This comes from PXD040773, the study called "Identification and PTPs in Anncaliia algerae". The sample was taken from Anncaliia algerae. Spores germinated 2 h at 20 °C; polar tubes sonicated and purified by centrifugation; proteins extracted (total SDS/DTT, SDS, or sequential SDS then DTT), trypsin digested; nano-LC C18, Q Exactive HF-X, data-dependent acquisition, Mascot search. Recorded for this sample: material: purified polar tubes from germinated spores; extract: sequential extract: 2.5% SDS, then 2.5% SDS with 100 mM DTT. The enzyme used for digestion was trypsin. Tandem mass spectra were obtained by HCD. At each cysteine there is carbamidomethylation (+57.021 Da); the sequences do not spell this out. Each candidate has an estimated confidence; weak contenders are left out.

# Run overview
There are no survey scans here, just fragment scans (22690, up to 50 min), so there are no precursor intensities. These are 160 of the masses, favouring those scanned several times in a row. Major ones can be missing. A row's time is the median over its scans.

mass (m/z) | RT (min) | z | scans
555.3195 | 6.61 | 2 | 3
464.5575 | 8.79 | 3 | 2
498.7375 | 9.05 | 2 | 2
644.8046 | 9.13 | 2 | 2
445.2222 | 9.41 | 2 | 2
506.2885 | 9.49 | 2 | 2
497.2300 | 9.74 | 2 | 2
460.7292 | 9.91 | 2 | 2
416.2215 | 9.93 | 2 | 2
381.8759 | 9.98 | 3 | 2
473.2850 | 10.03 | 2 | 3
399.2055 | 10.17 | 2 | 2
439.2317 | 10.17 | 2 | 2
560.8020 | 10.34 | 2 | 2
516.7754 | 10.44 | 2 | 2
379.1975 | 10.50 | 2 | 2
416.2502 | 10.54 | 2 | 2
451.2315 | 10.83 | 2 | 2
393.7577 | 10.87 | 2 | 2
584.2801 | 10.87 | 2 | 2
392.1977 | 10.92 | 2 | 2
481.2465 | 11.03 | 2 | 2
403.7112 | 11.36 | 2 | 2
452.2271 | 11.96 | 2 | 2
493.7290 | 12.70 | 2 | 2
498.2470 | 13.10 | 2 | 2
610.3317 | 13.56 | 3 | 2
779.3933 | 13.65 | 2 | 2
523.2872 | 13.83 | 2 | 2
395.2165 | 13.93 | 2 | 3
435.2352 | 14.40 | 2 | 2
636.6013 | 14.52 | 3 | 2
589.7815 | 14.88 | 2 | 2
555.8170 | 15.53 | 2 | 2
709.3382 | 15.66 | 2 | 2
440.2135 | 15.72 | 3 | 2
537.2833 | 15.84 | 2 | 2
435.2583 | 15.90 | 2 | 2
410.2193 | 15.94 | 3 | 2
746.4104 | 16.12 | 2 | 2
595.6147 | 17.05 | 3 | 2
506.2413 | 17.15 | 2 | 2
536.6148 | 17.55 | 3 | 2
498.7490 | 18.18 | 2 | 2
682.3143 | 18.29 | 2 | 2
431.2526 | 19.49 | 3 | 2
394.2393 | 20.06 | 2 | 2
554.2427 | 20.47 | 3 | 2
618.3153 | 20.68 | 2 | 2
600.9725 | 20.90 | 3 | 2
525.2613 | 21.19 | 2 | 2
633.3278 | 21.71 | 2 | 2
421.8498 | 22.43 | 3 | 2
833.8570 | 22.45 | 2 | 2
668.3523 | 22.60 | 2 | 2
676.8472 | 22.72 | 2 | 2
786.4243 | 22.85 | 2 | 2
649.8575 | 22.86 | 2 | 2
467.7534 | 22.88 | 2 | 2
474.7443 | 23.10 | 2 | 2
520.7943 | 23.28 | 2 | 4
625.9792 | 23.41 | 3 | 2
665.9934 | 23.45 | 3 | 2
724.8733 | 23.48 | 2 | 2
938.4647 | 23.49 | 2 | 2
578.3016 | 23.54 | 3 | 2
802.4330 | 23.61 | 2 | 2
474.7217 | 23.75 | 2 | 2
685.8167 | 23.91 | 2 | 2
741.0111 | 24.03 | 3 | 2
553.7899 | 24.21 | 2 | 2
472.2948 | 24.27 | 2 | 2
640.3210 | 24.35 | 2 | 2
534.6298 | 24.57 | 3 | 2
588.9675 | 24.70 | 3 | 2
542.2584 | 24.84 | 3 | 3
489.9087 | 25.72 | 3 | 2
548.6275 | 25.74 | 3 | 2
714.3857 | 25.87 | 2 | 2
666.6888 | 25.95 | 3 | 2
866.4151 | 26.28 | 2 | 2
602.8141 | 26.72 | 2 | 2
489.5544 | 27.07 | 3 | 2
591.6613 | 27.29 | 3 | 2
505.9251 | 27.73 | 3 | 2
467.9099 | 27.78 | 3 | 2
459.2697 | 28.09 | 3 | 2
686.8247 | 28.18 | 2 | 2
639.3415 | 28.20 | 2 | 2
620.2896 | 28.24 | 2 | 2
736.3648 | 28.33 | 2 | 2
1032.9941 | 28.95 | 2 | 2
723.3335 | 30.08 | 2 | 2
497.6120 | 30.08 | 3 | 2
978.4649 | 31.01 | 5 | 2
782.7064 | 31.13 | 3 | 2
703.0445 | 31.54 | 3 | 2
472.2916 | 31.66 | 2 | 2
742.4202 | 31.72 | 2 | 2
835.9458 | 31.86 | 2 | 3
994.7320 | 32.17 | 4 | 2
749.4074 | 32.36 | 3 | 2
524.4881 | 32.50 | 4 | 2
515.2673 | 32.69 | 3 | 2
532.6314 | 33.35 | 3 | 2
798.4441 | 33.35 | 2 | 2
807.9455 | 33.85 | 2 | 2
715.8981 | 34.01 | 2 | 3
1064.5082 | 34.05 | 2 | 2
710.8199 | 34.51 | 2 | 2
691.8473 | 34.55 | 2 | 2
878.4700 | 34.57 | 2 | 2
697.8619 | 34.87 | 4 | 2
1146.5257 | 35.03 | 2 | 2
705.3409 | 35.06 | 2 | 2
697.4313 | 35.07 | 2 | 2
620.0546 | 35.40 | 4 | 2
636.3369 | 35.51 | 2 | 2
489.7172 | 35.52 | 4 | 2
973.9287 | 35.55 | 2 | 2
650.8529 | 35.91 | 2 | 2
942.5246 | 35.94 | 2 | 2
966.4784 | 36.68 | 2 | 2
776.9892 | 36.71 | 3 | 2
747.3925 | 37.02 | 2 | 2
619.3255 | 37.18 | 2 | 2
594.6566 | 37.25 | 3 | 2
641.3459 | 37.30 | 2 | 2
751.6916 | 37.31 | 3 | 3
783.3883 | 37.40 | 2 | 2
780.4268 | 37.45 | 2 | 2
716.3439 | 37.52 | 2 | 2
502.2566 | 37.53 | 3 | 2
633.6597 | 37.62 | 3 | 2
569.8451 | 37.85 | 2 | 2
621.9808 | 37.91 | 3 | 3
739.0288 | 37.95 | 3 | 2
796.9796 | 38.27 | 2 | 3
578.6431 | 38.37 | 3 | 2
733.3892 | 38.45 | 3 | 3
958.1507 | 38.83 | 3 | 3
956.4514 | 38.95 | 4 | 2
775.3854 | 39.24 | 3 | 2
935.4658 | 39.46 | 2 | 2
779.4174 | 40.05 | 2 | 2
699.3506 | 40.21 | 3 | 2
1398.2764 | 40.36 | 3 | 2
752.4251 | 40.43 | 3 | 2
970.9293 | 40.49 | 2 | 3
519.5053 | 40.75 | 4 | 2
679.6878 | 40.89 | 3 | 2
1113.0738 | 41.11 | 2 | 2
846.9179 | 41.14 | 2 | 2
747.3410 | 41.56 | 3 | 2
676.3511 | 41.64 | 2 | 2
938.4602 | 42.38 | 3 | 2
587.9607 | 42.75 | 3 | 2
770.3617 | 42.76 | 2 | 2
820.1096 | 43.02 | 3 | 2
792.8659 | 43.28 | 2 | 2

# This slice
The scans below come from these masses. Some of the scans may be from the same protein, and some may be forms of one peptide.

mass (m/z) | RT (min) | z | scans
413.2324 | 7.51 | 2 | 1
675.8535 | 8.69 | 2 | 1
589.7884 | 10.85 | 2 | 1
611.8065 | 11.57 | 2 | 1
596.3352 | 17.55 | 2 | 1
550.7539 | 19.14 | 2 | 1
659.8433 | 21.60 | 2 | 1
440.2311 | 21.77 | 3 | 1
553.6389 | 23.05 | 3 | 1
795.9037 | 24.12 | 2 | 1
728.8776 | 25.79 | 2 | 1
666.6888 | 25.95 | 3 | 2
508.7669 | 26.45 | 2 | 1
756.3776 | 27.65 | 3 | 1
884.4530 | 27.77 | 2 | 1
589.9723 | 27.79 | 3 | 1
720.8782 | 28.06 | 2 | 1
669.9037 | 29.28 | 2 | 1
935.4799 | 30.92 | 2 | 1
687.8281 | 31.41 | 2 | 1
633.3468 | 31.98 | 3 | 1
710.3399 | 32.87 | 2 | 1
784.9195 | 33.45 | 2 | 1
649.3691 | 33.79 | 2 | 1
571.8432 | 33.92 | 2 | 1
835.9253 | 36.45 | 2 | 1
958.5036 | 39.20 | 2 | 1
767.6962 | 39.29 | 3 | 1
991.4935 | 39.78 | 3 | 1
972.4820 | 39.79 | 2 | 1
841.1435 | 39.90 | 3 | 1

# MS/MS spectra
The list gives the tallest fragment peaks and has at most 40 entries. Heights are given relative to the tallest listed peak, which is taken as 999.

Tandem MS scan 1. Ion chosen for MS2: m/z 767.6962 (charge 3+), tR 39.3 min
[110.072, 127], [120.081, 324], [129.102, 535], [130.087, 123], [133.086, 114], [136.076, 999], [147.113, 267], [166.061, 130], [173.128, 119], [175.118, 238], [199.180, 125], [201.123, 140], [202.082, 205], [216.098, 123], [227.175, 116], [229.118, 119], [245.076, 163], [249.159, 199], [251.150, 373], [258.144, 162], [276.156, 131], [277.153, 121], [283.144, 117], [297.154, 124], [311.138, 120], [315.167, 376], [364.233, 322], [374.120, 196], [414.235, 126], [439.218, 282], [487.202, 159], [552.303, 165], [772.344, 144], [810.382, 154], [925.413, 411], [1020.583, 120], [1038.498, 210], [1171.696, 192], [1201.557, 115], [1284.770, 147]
Leading candidate: NSLVDENLSQYIDEEIYEK, probability 99%
Matched peaks: 129.102 [y1-H2O], 130.087 [y1-NH3], 136.076 [imm(Y)], 147.113 [y1], 173.128 [SL-CO internal], 201.123 [SL internal], 202.082 [b2], 216.098 [SQ internal], 229.118 [ID internal], 245.076 [DE internal], 249.159 [YI-CO internal], 258.144 [y2-H2O], 276.156 [y2], 277.153 [YI internal], 297.154 [b3-H2O], 315.167 [b3], 374.120 [DEE internal], 414.235 [b4], 439.218 [y3], 487.202 [IDEE internal], 552.303 [y4], 772.344 [b7], 810.382 [y6], 925.413 [y7], 1038.498 [y8], 1201.557 [y9]

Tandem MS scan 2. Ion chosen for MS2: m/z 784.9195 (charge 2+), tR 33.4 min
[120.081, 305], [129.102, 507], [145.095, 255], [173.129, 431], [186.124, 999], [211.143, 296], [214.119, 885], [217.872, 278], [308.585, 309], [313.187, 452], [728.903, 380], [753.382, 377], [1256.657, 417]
Leading candidate: NVVLNYLSNEYLK, probability 90%
Matched peaks: 129.102 [y1-H2O], 186.124 [a2], 214.119 [b2], 313.187 [b3], 753.382 [y6], 1256.657 [y10]

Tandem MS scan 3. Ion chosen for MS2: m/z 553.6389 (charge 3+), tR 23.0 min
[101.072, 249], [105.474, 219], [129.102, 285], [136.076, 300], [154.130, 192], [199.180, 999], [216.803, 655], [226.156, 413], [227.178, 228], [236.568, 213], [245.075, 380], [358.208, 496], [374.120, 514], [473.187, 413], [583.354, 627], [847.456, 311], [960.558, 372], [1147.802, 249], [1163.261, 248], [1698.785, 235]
Leading candidate: LLDEEVIYTPKPNK, probability 90%
Matched peaks: 129.102 [y1-H2O], 136.076 [imm(Y)], 199.180 [a2], 226.156 [PK internal], 227.178 [b2], 245.075 [DE internal], 358.208 [y3], 374.120 [DEE internal], 473.187 [DEEV internal], 583.354 [y5], 847.456 [y7], 960.558 [y8]

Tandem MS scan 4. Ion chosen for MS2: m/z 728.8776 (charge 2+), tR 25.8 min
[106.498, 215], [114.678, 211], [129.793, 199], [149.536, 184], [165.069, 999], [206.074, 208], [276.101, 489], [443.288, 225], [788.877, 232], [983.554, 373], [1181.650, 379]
Leading candidate: M[+15.9949]QPTPIDLQLER, probability 60%
Matched peaks: 276.101 [b2], 983.554 [y8], 1181.650 [y10]

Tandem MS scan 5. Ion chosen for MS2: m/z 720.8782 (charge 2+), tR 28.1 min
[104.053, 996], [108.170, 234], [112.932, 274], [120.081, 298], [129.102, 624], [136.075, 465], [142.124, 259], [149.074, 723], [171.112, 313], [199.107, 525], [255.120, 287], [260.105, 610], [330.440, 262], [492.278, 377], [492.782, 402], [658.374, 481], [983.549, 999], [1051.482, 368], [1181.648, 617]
Leading candidate: MQPTPIDLQLER, probability 60%
Matched peaks: 104.053 [imm(M)], 260.105 [b2], 492.278 [y8++], 492.782 [y8++ iso1], 983.549 [y8], 1181.648 [y10]

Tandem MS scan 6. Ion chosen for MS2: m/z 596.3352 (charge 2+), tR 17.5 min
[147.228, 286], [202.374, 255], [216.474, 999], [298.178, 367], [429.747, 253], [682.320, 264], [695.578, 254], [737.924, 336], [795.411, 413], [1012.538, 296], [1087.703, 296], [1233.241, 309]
Leading candidate: SPLVLDYEKK, probability 60%
Matched peaks: 298.178 [b3], 795.411 [y6]

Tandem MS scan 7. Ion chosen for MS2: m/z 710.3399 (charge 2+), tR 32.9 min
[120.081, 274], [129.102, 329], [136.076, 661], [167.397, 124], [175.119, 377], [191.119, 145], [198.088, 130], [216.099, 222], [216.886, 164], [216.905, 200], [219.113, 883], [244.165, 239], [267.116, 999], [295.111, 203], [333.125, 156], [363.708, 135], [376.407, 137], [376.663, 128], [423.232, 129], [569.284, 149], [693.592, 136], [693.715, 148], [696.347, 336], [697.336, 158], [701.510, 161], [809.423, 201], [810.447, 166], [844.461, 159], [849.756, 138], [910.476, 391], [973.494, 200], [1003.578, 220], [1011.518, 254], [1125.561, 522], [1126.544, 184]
Leading candidate: YMNTTLSWFTR, probability 99%
Matched peaks: 120.081 [imm(F)], 136.076 [imm(Y)], 175.119 [y1], 198.088 [NT-H2O internal], 216.099 [NT internal], 267.116 [a2], 295.111 [b2], 423.232 [y3], 696.347 [y5], 809.423 [y6], 910.476 [y7], 1011.518 [y8], 1125.561 [y9]

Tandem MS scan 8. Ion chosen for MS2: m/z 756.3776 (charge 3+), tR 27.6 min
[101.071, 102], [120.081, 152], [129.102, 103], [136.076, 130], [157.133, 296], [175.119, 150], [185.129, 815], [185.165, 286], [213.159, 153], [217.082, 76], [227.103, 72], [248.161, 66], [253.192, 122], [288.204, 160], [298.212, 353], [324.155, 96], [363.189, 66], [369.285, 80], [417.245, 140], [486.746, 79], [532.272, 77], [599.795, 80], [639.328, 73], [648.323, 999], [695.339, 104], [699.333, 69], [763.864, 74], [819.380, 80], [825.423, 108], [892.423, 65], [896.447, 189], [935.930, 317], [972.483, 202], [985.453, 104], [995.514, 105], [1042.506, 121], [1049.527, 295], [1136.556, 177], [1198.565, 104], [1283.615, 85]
Leading candidate: IALVSEQENFSPEKYDEIR, probability 99%
Matched peaks: 101.071 [imm(Q)], 120.081 [imm(F)], 136.076 [imm(Y)], 157.133 [a2], 175.119 [y1], 185.129 [b2], 185.165 [LV-CO internal], 213.159 [LV internal], 217.082 [SE internal], 227.103 [PE internal], 288.204 [y2], 298.212 [b3], 417.245 [y3], 532.272 [y4], 695.339 [y5], 699.333 [y11++], 763.864 [y12++], 819.380 [y13-NH3++], 892.423 [y14++], 935.930 [y15++], 985.453 [y16++], 1049.527 [y8], 1136.556 [y9], 1283.615 [y10]

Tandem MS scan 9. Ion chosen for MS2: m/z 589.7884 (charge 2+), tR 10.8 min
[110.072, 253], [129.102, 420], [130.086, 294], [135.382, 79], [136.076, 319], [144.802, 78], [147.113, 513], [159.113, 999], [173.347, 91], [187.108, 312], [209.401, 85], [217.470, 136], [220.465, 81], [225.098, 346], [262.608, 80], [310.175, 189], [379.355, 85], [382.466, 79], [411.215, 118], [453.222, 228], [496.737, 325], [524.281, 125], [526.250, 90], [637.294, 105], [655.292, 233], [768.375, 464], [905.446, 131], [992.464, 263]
Leading candidate: SVSHLEDTYK, probability 99%
Matched peaks: 110.072 [imm(H)], 129.102 [y1-H2O], 130.086 [y1-NH3], 136.076 [imm(Y)], 147.113 [y1], 159.113 [a2], 187.108 [b2], 225.098 [SH internal], 310.175 [y2], 453.222 [y7++], 496.737 [y8++], 524.281 [b5], 526.250 [y4], 655.292 [y5], 768.375 [y6], 992.464 [y8]

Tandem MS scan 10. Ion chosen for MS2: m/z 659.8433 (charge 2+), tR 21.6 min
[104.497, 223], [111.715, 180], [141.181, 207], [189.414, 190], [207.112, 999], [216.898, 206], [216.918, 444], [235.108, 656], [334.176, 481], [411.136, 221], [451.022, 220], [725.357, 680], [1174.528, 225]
Leading candidate: SFVFLPHETNK, probability 90%
Matched peaks: 207.112 [a2], 235.108 [b2], 334.176 [b3], 725.357 [y6]

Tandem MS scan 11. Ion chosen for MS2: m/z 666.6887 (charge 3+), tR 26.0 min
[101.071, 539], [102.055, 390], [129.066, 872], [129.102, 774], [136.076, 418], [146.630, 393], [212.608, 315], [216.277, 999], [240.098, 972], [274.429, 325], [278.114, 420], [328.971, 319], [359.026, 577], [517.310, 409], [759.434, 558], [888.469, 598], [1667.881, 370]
Leading candidate: QQEELQQLIEIENQKK, probability 60%
Matched peaks: 101.071 [a1], 102.055 [imm(E)], 129.102 [y1-H2O], 240.098 [b2-NH3], 517.310 [y4], 759.434 [y6], 888.469 [y7]

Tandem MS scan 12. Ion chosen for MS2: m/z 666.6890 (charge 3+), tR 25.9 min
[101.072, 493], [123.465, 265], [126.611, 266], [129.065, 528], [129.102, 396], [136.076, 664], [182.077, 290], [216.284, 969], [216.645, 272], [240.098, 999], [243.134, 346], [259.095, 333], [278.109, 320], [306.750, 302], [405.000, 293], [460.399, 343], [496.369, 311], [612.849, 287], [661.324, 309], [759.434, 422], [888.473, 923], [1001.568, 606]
Leading candidate: QQEELQQLIEIENQKK, probability 60%
Matched peaks: 101.072 [a1], 129.102 [y1-H2O], 240.098 [b2-NH3], 612.849 [y10-H2O++], 759.434 [y6], 888.473 [y7], 1001.568 [y8]

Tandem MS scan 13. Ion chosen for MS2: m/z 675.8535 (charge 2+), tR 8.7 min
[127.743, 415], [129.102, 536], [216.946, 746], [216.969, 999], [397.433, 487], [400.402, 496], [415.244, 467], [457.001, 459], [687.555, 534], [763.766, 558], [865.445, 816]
Leading candidate: KDKNPYESTIR, probability 60%
Matched peaks: 865.445 [y7]

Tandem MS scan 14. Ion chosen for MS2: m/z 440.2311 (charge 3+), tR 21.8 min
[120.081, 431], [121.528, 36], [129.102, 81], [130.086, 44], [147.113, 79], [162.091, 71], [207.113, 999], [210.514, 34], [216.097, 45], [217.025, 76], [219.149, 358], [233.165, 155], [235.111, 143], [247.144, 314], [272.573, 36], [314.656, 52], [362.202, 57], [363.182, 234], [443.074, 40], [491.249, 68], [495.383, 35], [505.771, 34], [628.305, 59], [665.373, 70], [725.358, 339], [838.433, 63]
Leading candidate: SFVFLPHETNK, probability 99%
Matched peaks: 120.081 [imm(F)], 129.102 [y1-H2O], 130.086 [y1-NH3], 147.113 [y1], 207.113 [a2], 216.097 [TN internal], 219.149 [FV-CO internal], 235.111 [b2], 247.144 [FV internal], 314.656 [y5++], 362.202 [y3], 363.182 [y6++], 491.249 [y4], 628.305 [y5], 725.358 [y6]

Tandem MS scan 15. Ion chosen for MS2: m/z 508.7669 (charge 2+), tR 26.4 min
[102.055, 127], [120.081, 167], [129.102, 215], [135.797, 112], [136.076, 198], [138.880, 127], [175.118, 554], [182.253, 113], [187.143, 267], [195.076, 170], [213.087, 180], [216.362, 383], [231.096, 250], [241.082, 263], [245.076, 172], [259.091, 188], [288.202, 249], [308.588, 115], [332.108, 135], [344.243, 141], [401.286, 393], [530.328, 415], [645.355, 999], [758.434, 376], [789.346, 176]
Leading candidate: EEIDELIR, probability 99%
Matched peaks: 102.055 [a1], 175.118 [y1], 231.096 [a2], 241.082 [b2-H2O], 245.076 [DE internal], 259.091 [b2], 288.202 [y2], 401.286 [y3], 530.328 [y4], 645.355 [y5], 758.434 [y6]

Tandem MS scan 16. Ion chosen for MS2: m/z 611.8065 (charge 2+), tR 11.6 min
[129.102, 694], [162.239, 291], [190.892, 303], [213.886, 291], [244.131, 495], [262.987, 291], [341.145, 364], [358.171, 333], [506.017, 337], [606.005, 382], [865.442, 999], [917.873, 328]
Leading candidate: DKNPYESTIR, probability 60%
Matched peaks: 244.131 [b2], 341.145 [b3-NH3], 358.171 [b3], 865.442 [y7]

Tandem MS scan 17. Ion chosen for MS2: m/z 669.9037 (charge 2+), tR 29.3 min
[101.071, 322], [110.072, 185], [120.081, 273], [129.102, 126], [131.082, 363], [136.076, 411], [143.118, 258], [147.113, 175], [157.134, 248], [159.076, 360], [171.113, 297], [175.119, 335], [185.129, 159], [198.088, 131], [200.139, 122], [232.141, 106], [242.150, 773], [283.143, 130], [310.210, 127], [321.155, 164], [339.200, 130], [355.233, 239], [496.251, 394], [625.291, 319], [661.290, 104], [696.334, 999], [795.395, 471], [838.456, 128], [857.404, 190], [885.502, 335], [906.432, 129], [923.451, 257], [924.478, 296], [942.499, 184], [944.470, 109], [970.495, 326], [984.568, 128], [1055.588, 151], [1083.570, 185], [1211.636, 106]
Leading candidate: AVALVVDPIQSVK, probability 90%
Matched peaks: 101.071 [imm(Q)], 129.102 [y1-H2O], 143.118 [a2], 147.113 [y1], 171.113 [b2], 242.150 [b3], 339.200 [PIQ internal], 355.233 [b4], 885.502 [y8], 984.568 [y9]

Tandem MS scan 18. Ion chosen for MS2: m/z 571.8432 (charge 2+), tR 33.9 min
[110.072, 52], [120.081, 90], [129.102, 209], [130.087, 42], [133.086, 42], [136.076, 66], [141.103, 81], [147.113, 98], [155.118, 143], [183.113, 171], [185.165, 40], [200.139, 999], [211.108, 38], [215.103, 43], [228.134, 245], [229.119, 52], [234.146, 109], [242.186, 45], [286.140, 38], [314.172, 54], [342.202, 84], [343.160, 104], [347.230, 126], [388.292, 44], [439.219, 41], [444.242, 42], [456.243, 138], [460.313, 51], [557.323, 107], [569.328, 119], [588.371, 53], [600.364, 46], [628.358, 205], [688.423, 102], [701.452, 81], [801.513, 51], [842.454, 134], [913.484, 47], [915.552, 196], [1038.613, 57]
Leading candidate: NINIDLLLSK, probability 98%
Matched peaks: 129.102 [y1-H2O], 130.087 [y1-NH3], 147.113 [y1], 200.139 [a2], 211.108 [b2-NH3], 228.134 [b2], 229.119 [ID internal], 234.146 [y2], 342.202 [IDL internal], 343.160 [NID internal], 347.230 [y3], 456.243 [INID internal], 460.313 [y4], 688.423 [y6], 801.513 [y7], 915.552 [y8]

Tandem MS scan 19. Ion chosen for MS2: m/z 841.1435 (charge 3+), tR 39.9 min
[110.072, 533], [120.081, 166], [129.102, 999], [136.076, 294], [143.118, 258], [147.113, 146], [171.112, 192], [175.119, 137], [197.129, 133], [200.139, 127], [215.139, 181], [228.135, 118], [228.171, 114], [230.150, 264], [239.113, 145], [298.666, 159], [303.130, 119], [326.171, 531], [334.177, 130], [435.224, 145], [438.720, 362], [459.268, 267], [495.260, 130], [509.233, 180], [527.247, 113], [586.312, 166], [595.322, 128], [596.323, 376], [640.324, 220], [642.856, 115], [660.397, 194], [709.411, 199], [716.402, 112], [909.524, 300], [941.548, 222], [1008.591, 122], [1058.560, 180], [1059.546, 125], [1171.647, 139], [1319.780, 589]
Leading candidate: [-17.0265]-QITSNIGYLTKPTLVSLLHGLNR, probability 90%
Matched peaks: 110.072 [imm(H)], 136.076 [imm(Y)], 143.118 [IG-CO internal], 171.112 [IG internal], 175.119 [y1], 197.129 [a2], 200.139 [NI-CO internal], 215.139 [IT internal], 228.135 [NI internal], 230.150 [TK internal], 298.666 [y5++], 303.130 [TSN internal], 326.171 [b3], 334.177 [IGY internal], 435.224 [GYLT internal], 459.268 [y4], 509.233 [b5-H2O], 527.247 [b5], 596.323 [y5], 640.324 [b6], 660.397 [y12++], 709.411 [y6], 909.524 [y8], 941.548 [y17++], 1008.591 [y9], 1319.780 [y12]

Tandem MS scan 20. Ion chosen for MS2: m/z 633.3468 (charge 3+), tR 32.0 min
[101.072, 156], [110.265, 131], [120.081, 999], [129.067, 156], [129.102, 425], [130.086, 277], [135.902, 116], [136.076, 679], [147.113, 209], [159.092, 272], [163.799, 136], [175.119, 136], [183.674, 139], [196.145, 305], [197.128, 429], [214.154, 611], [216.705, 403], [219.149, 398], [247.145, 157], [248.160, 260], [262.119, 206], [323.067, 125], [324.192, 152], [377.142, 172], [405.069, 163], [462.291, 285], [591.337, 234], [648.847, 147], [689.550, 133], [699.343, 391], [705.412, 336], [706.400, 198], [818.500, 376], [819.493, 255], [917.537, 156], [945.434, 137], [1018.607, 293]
Leading candidate: QIVFNDYTVIKDTLTK, probability 99%
Matched peaks: 101.072 [a1], 120.081 [imm(F)], 129.102 [y1-H2O], 130.086 [y1-NH3], 136.076 [imm(Y)], 147.113 [y1], 214.154 [a2], 219.149 [VF-CO internal], 247.145 [VF internal], 248.160 [y2], 262.119 [FN internal], 324.192 [b3-NH3], 377.142 [FND internal], 462.291 [y4], 591.337 [y10++], 648.847 [y11++], 699.343 [b6-H2O], 705.412 [y6], 818.500 [y7], 1018.607 [y9]

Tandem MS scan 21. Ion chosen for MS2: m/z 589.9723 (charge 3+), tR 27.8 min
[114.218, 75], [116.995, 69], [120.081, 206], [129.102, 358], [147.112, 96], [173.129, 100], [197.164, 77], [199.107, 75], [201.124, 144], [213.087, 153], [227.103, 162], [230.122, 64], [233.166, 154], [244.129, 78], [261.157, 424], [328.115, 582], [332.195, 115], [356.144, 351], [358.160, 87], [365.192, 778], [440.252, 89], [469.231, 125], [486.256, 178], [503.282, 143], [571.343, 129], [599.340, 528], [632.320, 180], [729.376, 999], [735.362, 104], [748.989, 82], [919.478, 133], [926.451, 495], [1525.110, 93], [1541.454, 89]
Leading candidate: KIEDIPDDLPEELNK, probability 99%
Matched peaks: 129.102 [y1-H2O], 147.112 [y1], 199.107 [PE-CO internal], 213.087 [PD internal], 227.103 [PE internal], 244.129 [y2-NH3], 261.157 [y2], 328.115 [PDD internal], 356.144 [PEE internal], 358.160 [IED internal], 365.192 [y6++], 469.231 [b4-NH3], 486.256 [b4], 503.282 [y4], 571.343 [a5], 599.340 [b5], 632.320 [y5], 729.376 [y6], 926.451 [b8]

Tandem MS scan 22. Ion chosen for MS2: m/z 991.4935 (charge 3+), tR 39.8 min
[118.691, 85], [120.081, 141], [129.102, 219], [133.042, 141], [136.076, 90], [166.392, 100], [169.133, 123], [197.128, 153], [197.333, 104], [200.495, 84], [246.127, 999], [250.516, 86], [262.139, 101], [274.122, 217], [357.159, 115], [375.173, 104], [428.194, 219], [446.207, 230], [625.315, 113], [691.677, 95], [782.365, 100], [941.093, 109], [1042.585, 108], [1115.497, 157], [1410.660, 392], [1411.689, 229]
Leading candidate: CITAISNAIDDKFIPVVDNNFSLYDK, probability 60%
Matched peaks: 120.081 [imm(F)], 129.102 [y1-H2O], 133.042 [a1], 136.076 [imm(Y)], 169.133 [PV-CO internal], 197.128 [PV internal], 246.127 [a2], 262.139 [y2], 274.122 [b2], 357.159 [b3-H2O], 375.173 [b3], 428.194 [b4-H2O], 446.207 [b4], 625.315 [y5], 1115.497 [y9]

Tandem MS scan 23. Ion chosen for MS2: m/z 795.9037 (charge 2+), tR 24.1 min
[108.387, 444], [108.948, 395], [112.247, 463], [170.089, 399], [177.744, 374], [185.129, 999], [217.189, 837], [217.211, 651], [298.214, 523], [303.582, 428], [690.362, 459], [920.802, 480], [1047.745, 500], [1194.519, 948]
Leading candidate: IALVSEQENFSPEK, probability 60%
Matched peaks: 185.129 [b2], 298.214 [b3], 1194.519 [y10]

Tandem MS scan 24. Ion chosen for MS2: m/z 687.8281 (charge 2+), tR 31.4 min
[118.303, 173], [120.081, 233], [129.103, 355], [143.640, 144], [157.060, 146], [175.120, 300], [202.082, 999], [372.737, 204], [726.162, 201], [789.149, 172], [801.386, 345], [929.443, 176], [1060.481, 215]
Leading candidate: SNIMQTFSSFGR, probability 90%
Matched peaks: 120.081 [imm(F)], 175.120 [y1], 202.082 [b2], 801.386 [y7], 929.443 [y8], 1060.481 [y9]

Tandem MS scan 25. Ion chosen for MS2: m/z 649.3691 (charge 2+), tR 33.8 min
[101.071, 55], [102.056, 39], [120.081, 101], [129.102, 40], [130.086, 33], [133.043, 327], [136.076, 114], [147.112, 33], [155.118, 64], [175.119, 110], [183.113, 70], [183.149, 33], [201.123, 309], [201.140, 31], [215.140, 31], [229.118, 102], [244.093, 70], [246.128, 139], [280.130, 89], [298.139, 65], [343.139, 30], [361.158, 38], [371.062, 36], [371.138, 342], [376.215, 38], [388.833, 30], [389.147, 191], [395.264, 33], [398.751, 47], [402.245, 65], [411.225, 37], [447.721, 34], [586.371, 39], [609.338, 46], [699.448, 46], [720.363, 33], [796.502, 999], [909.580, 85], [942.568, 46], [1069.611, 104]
Leading candidate: EVCIPLALVQR, probability 99%
Matched peaks: 101.071 [imm(Q)], 102.056 [a1], 133.043 [imm(C(cam))], 175.119 [y1], 201.123 [a2], 229.118 [b2], 361.158 [a3], 371.138 [b3-H2O], 389.147 [b3], 395.264 [IPLA internal], 398.751 [y7++], 402.245 [y3], 586.371 [y5], 699.448 [y6], 796.502 [y7], 909.580 [y8], 1069.611 [y9]

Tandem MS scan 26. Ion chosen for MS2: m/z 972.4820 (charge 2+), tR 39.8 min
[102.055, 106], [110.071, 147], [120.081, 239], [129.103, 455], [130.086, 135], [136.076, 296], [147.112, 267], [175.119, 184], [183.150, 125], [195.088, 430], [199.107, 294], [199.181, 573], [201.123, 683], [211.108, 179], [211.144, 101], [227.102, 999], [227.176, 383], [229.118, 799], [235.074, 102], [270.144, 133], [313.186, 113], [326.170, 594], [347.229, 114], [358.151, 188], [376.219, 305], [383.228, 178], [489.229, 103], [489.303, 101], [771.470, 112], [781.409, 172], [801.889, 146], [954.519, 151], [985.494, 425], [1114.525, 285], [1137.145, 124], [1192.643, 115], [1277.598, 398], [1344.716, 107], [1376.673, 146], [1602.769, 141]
Leading candidate: EVLPEVYEGFYEITQK, probability 99%
Matched peaks: 102.055 [a1], 120.081 [imm(F)], 129.103 [y1-H2O], 130.086 [y1-NH3], 136.076 [imm(Y)], 147.112 [y1], 183.150 [LP-CO internal], 199.107 [PE-CO internal], 201.123 [a2], 211.108 [b2-H2O], 211.144 [LP internal], 227.102 [PE internal], 229.118 [b2], 326.170 [PEV internal], 376.219 [y3], 489.303 [y4], 781.409 [y6], 801.889 [y13++], 985.494 [y8], 1277.598 [y10], 1376.673 [y11], 1602.769 [y13]

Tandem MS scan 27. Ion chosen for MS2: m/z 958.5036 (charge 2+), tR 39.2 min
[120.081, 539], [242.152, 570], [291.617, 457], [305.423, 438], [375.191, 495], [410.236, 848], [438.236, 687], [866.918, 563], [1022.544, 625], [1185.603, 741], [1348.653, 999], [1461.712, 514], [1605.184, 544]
Leading candidate: QLNVLYYSFSINEIGR, probability 85%
Matched peaks: 120.081 [imm(F)], 242.152 [b2], 438.236 [b4-NH3], 1022.544 [y9], 1185.603 [y10], 1348.653 [y11], 1461.712 [y12]

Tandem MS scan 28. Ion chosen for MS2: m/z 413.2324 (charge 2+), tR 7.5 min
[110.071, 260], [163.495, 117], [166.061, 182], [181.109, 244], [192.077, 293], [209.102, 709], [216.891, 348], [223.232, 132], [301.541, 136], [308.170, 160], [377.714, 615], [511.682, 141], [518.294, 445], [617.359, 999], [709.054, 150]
Leading candidate: AHVETLR, probability 70%
Matched peaks: 110.071 [imm(H)], 181.109 [a2], 209.102 [b2], 308.170 [b3], 377.714 [y6++], 518.294 [y4], 617.359 [y5]

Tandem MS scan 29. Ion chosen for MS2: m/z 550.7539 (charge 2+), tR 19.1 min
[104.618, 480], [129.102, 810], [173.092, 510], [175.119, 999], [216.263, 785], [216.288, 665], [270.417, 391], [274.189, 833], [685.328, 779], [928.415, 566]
Leading candidate: ATNEESFFR, probability 90%
Matched peaks: 173.092 [b2], 175.119 [y1], 685.328 [y5], 928.415 [y7]

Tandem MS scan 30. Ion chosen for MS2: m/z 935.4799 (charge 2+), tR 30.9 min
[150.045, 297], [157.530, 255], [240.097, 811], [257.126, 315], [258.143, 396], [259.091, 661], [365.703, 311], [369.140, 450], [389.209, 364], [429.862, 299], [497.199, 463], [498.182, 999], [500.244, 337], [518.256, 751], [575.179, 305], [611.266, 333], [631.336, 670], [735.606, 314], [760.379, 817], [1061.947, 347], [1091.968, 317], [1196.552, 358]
Leading candidate: QQEELQQLIEIENQK, probability 90%
Matched peaks: 240.097 [b2-NH3], 257.126 [b2], 258.143 [y2-NH3], 259.091 [EE internal], 369.140 [b3-NH3], 389.209 [y3], 497.199 [b4-H2O], 498.182 [b4-NH3], 500.244 [y4-H2O], 518.256 [y4], 611.266 [b5-NH3], 631.336 [y5], 760.379 [y6]

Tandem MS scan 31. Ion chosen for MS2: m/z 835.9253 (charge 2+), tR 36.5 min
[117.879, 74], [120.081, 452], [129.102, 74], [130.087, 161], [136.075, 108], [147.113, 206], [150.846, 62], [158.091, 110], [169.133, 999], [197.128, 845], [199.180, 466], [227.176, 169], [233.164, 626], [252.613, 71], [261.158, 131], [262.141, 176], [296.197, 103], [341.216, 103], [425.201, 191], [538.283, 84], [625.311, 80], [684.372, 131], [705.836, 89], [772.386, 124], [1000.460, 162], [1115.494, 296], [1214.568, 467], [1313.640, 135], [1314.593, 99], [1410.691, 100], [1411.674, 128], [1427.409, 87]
Leading candidate: FIPVVDNNFSLYDK, probability 99%
Matched peaks: 120.081 [imm(F)], 129.102 [y1-H2O], 130.087 [y1-NH3], 136.075 [imm(Y)], 147.113 [y1], 169.133 [PV-CO internal], 197.128 [PV internal], 233.164 [a2], 261.158 [b2], 262.141 [y2], 296.197 [PVV internal], 425.201 [y3], 538.283 [y4], 625.311 [y5], 705.836 [y12++], 772.386 [y6], 1000.460 [y8], 1115.494 [y9], 1214.568 [y10], 1313.640 [y11], 1410.691 [y12]

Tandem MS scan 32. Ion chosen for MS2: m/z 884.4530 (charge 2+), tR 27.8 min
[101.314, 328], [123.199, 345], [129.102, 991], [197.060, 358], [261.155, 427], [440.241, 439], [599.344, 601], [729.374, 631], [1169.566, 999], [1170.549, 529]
The same neutral mass as scan 21, at another charge and at about the same time. The peaks in common include scan 21's b5, y2 and y6.
Leading candidate: KIEDIPDDLPEELNK, probability 60%
Matched peaks: 129.102 [y1-H2O], 261.155 [y2], 599.344 [b5], 729.374 [y6], 1169.566 [y10]

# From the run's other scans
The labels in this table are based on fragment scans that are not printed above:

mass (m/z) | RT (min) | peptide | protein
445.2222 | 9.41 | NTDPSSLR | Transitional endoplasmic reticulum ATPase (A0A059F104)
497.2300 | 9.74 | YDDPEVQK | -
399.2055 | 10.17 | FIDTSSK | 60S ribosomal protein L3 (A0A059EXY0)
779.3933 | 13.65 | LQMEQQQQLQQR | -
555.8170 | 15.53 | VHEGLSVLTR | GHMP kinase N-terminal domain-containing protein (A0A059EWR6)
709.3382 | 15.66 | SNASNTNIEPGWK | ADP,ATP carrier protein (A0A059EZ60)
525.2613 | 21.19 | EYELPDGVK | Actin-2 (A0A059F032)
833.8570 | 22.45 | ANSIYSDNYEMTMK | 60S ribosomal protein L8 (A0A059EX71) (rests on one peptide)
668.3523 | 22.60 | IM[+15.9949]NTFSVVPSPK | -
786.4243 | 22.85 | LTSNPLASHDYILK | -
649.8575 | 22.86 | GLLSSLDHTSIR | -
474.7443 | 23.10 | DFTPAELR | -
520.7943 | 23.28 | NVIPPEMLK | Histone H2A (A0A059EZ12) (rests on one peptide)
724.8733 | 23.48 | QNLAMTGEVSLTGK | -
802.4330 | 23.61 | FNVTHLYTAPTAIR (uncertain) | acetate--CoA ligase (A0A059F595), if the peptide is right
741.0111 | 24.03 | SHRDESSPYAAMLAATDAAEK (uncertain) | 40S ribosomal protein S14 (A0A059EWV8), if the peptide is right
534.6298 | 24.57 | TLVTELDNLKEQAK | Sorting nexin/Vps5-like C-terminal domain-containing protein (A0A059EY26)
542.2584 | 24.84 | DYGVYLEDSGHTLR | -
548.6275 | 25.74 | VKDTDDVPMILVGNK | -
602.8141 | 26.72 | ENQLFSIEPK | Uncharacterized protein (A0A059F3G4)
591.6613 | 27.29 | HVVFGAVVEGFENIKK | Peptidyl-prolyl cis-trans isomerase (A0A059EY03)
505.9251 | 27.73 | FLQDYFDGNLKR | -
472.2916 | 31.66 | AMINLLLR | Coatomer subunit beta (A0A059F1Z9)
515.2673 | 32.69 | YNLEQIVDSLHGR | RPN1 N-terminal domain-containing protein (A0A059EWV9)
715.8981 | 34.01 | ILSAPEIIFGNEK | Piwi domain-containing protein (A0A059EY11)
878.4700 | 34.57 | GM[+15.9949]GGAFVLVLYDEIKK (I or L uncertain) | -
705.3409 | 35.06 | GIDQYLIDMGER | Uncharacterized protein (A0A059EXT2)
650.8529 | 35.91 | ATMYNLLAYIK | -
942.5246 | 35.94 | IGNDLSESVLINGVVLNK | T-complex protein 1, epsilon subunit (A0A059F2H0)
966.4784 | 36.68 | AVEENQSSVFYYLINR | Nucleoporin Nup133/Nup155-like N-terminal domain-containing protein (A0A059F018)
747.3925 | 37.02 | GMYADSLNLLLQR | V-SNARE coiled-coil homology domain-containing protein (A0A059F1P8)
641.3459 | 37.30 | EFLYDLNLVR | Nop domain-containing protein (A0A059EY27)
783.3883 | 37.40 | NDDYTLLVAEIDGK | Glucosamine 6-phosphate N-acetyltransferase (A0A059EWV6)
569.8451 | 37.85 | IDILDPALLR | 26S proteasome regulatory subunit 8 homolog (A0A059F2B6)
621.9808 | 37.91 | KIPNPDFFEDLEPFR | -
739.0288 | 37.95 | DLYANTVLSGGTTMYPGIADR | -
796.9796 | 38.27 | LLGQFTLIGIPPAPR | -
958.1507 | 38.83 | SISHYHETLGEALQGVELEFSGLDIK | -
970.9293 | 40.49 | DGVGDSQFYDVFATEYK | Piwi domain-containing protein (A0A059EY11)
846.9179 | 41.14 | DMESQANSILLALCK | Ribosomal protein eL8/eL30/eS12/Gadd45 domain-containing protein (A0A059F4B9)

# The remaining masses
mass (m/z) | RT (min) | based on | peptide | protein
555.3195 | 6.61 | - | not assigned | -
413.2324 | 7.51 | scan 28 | AHVETLR (uncertain) | APOA1 of Bos taurus, a contaminant, if the peptide is right
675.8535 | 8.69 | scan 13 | KDKNPYESTIR (uncertain) | Rab-GAP TBC domain-containing protein (A0A059F587), if the peptide is right
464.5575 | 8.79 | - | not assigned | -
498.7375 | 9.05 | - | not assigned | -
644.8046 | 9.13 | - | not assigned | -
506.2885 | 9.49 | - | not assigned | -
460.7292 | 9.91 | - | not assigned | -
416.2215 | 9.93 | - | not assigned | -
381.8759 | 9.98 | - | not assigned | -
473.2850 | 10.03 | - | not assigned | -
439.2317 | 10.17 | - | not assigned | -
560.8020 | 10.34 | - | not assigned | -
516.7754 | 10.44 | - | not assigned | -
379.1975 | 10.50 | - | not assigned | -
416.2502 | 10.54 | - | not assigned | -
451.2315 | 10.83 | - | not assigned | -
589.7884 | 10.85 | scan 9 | SVSHLEDTYK | Rab-GAP TBC domain-containing protein (A0A059F587)
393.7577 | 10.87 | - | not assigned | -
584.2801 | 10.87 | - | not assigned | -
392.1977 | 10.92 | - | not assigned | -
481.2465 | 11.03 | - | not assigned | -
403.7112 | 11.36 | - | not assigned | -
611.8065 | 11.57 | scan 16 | DKNPYESTIR (uncertain) | Rab-GAP TBC domain-containing protein (A0A059F587), if the peptide is right
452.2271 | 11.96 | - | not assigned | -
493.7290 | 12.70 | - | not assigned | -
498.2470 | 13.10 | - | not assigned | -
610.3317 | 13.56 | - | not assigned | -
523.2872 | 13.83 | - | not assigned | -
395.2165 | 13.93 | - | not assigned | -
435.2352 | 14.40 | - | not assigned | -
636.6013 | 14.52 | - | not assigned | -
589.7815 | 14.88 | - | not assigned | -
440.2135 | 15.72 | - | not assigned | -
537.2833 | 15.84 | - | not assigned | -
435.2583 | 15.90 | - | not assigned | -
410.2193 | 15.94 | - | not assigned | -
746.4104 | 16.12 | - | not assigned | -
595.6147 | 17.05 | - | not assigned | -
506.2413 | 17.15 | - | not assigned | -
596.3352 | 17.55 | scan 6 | SPLVLDYEKK (uncertain) | Uncharacterized protein (A0A059EXF8), if the peptide is right
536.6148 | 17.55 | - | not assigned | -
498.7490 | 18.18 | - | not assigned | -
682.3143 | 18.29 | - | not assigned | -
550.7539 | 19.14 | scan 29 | ATNEESFFR | isopentenyl-diphosphate Delta-isomerase (A0A059F3L6)
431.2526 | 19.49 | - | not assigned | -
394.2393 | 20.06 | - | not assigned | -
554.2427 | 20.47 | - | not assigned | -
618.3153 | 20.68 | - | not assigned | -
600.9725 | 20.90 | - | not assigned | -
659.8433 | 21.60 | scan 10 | SFVFLPHETNK | Rab-GAP TBC domain-containing protein (A0A059F587)
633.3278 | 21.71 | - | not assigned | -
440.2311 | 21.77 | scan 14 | SFVFLPHETNK | Rab-GAP TBC domain-containing protein (A0A059F587)
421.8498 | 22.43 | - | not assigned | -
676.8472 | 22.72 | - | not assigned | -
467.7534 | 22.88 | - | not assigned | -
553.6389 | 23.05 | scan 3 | LLDEEVIYTPKPNK | NTF2 domain-containing protein (A0A059F228)
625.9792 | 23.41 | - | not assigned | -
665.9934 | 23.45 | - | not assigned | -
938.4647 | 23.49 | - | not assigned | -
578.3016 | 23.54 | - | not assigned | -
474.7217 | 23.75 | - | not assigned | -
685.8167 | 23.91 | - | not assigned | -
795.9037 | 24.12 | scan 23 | IALVSEQENFSPEK (uncertain) | Uncharacterized protein (A0A059EXF8), if the peptide is right
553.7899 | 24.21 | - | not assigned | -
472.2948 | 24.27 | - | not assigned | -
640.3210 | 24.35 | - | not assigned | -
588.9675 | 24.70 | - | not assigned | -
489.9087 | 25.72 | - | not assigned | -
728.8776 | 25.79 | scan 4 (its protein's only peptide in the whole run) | M[+15.9949]QPTPIDLQLER (uncertain) | Coatomer subunit delta (A0A059F3C4), if the peptide is right (rests on one peptide)
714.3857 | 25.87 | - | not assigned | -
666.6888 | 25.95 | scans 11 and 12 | QQEELQQLIEIENQKK (uncertain) | Uncharacterized protein (A0A059EXF8), if the peptide is right
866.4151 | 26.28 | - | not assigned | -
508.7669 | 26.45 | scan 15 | EEIDELIR | Uncharacterized protein (A0A059EXF8)
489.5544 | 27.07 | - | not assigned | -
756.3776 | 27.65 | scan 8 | IALVSEQENFSPEKYDEIR | Uncharacterized protein (A0A059EXF8)
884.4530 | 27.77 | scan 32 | KIEDIPDDLPEELNK (uncertain) | Rab-GAP TBC domain-containing protein (A0A059F587), if the peptide is right
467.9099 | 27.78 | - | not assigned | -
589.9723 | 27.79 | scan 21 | KIEDIPDDLPEELNK | Rab-GAP TBC domain-containing protein (A0A059F587)
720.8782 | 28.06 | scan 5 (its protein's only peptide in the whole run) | MQPTPIDLQLER (uncertain) | Coatomer subunit delta (A0A059F3C4), if the peptide is right (rests on one peptide)
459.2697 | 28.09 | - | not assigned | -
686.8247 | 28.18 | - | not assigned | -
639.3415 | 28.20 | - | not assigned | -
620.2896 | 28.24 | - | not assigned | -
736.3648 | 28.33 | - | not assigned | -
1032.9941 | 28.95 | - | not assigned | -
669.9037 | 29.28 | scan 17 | AVALVVDPIQSVK | MPN domain-containing protein (A0A059EZU8)
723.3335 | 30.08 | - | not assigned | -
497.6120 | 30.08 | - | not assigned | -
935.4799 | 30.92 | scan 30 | QQEELQQLIEIENQK | Uncharacterized protein (A0A059EXF8)
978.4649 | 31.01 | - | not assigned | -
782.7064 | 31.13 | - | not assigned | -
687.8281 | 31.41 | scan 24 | SNIMQTFSSFGR | NTF2 domain-containing protein (A0A059F228)
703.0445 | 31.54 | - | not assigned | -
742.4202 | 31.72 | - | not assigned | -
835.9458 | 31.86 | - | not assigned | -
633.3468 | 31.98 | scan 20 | QIVFNDYTVIKDTLTK | Uncharacterized protein (A0A059EXF8)
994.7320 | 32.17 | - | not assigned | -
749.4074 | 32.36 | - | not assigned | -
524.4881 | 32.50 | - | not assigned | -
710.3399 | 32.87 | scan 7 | YMNTTLSWFTR | Rab-GAP TBC domain-containing protein (A0A059F587)
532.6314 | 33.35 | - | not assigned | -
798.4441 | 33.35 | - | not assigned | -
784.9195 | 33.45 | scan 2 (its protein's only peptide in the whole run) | NVVLNYLSNEYLK | Spt6 SH2 domain-containing protein (A0A059F326) (rests on one peptide)
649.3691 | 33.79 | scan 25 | EVCIPLALVQR | Uncharacterized protein (A0A059EXF8)
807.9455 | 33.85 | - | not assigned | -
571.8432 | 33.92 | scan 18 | NINIDLLLSK | Rab-GAP TBC domain-containing protein (A0A059F587)
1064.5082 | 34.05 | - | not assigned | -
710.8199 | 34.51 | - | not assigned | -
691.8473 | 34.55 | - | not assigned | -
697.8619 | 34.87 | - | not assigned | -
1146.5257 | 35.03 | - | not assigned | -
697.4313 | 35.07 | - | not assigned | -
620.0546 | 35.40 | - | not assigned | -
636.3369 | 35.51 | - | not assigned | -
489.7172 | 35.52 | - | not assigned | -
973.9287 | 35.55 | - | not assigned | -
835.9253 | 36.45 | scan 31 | FIPVVDNNFSLYDK | Rab-GAP TBC domain-containing protein (A0A059F587)
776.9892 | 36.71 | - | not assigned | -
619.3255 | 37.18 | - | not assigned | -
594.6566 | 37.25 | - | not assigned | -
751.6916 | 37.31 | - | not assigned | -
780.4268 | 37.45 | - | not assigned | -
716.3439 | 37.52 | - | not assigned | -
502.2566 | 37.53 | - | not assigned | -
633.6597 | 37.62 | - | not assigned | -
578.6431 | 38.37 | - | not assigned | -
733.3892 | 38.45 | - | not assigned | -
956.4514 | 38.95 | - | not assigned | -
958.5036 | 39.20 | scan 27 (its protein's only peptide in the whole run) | QLNVLYYSFSINEIGR | Thioredoxin domain-containing protein (A0A059F3Y8) (rests on one peptide)
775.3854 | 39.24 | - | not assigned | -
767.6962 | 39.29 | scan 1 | NSLVDENLSQYIDEEIYEK | Rab-GAP TBC domain-containing protein (A0A059F587)
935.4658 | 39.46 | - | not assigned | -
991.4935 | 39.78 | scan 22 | CITAISNAIDDKFIPVVDNNFSLYDK (uncertain) | Rab-GAP TBC domain-containing protein (A0A059F587), if the peptide is right
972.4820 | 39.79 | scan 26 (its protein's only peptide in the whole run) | EVLPEVYEGFYEITQK | Protein PNS1 (A0A059F3F4) (rests on one peptide)
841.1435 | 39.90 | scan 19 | [-17.0265]-QITSNIGYLTKPTLVSLLHGLNR | MPN domain-containing protein (A0A059EZU8)
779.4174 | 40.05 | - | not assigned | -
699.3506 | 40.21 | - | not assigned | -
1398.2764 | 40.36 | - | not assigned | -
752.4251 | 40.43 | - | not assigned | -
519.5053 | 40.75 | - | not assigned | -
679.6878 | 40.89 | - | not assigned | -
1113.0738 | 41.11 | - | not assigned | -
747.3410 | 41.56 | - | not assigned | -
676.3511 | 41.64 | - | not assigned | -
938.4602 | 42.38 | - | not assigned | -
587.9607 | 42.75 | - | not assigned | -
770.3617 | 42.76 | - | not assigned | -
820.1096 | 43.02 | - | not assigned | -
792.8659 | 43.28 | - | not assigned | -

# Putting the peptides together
- Scans 1, 7, 9, 10, 14, 18, 21 and 31: 7 peptides of Rab-GAP TBC domain-containing protein (H312_00421, A0A059F587). These scans cover residues 57-67, 140-158, 171-184, 197-206, 208-228 and 257-271 of its 317 residues. Scans 13, 16, 22 and 32 may belong here too.
- Scans 3 and 24: 2 peptides of NTF2 domain-containing protein (H312_01322, A0A059F228). These scans cover residues 118-131 and 148-159 of its 209 residues.
- Scans 8, 15, 20, 25 and 30: 5 peptides of Uncharacterized protein (H312_03032, A0A059EXF8). These scans cover residues 83-98, 246-260, 275-293, 304-314 and 327-334 of its 391 residues. Scans 6, 11, 12 and 23 may belong here too.
- Scans 17 and 19: 2 peptides of MPN domain-containing protein (H312_02164, A0A059EZU8). These scans cover residues 128-140 and 164-186 of its 293 residues.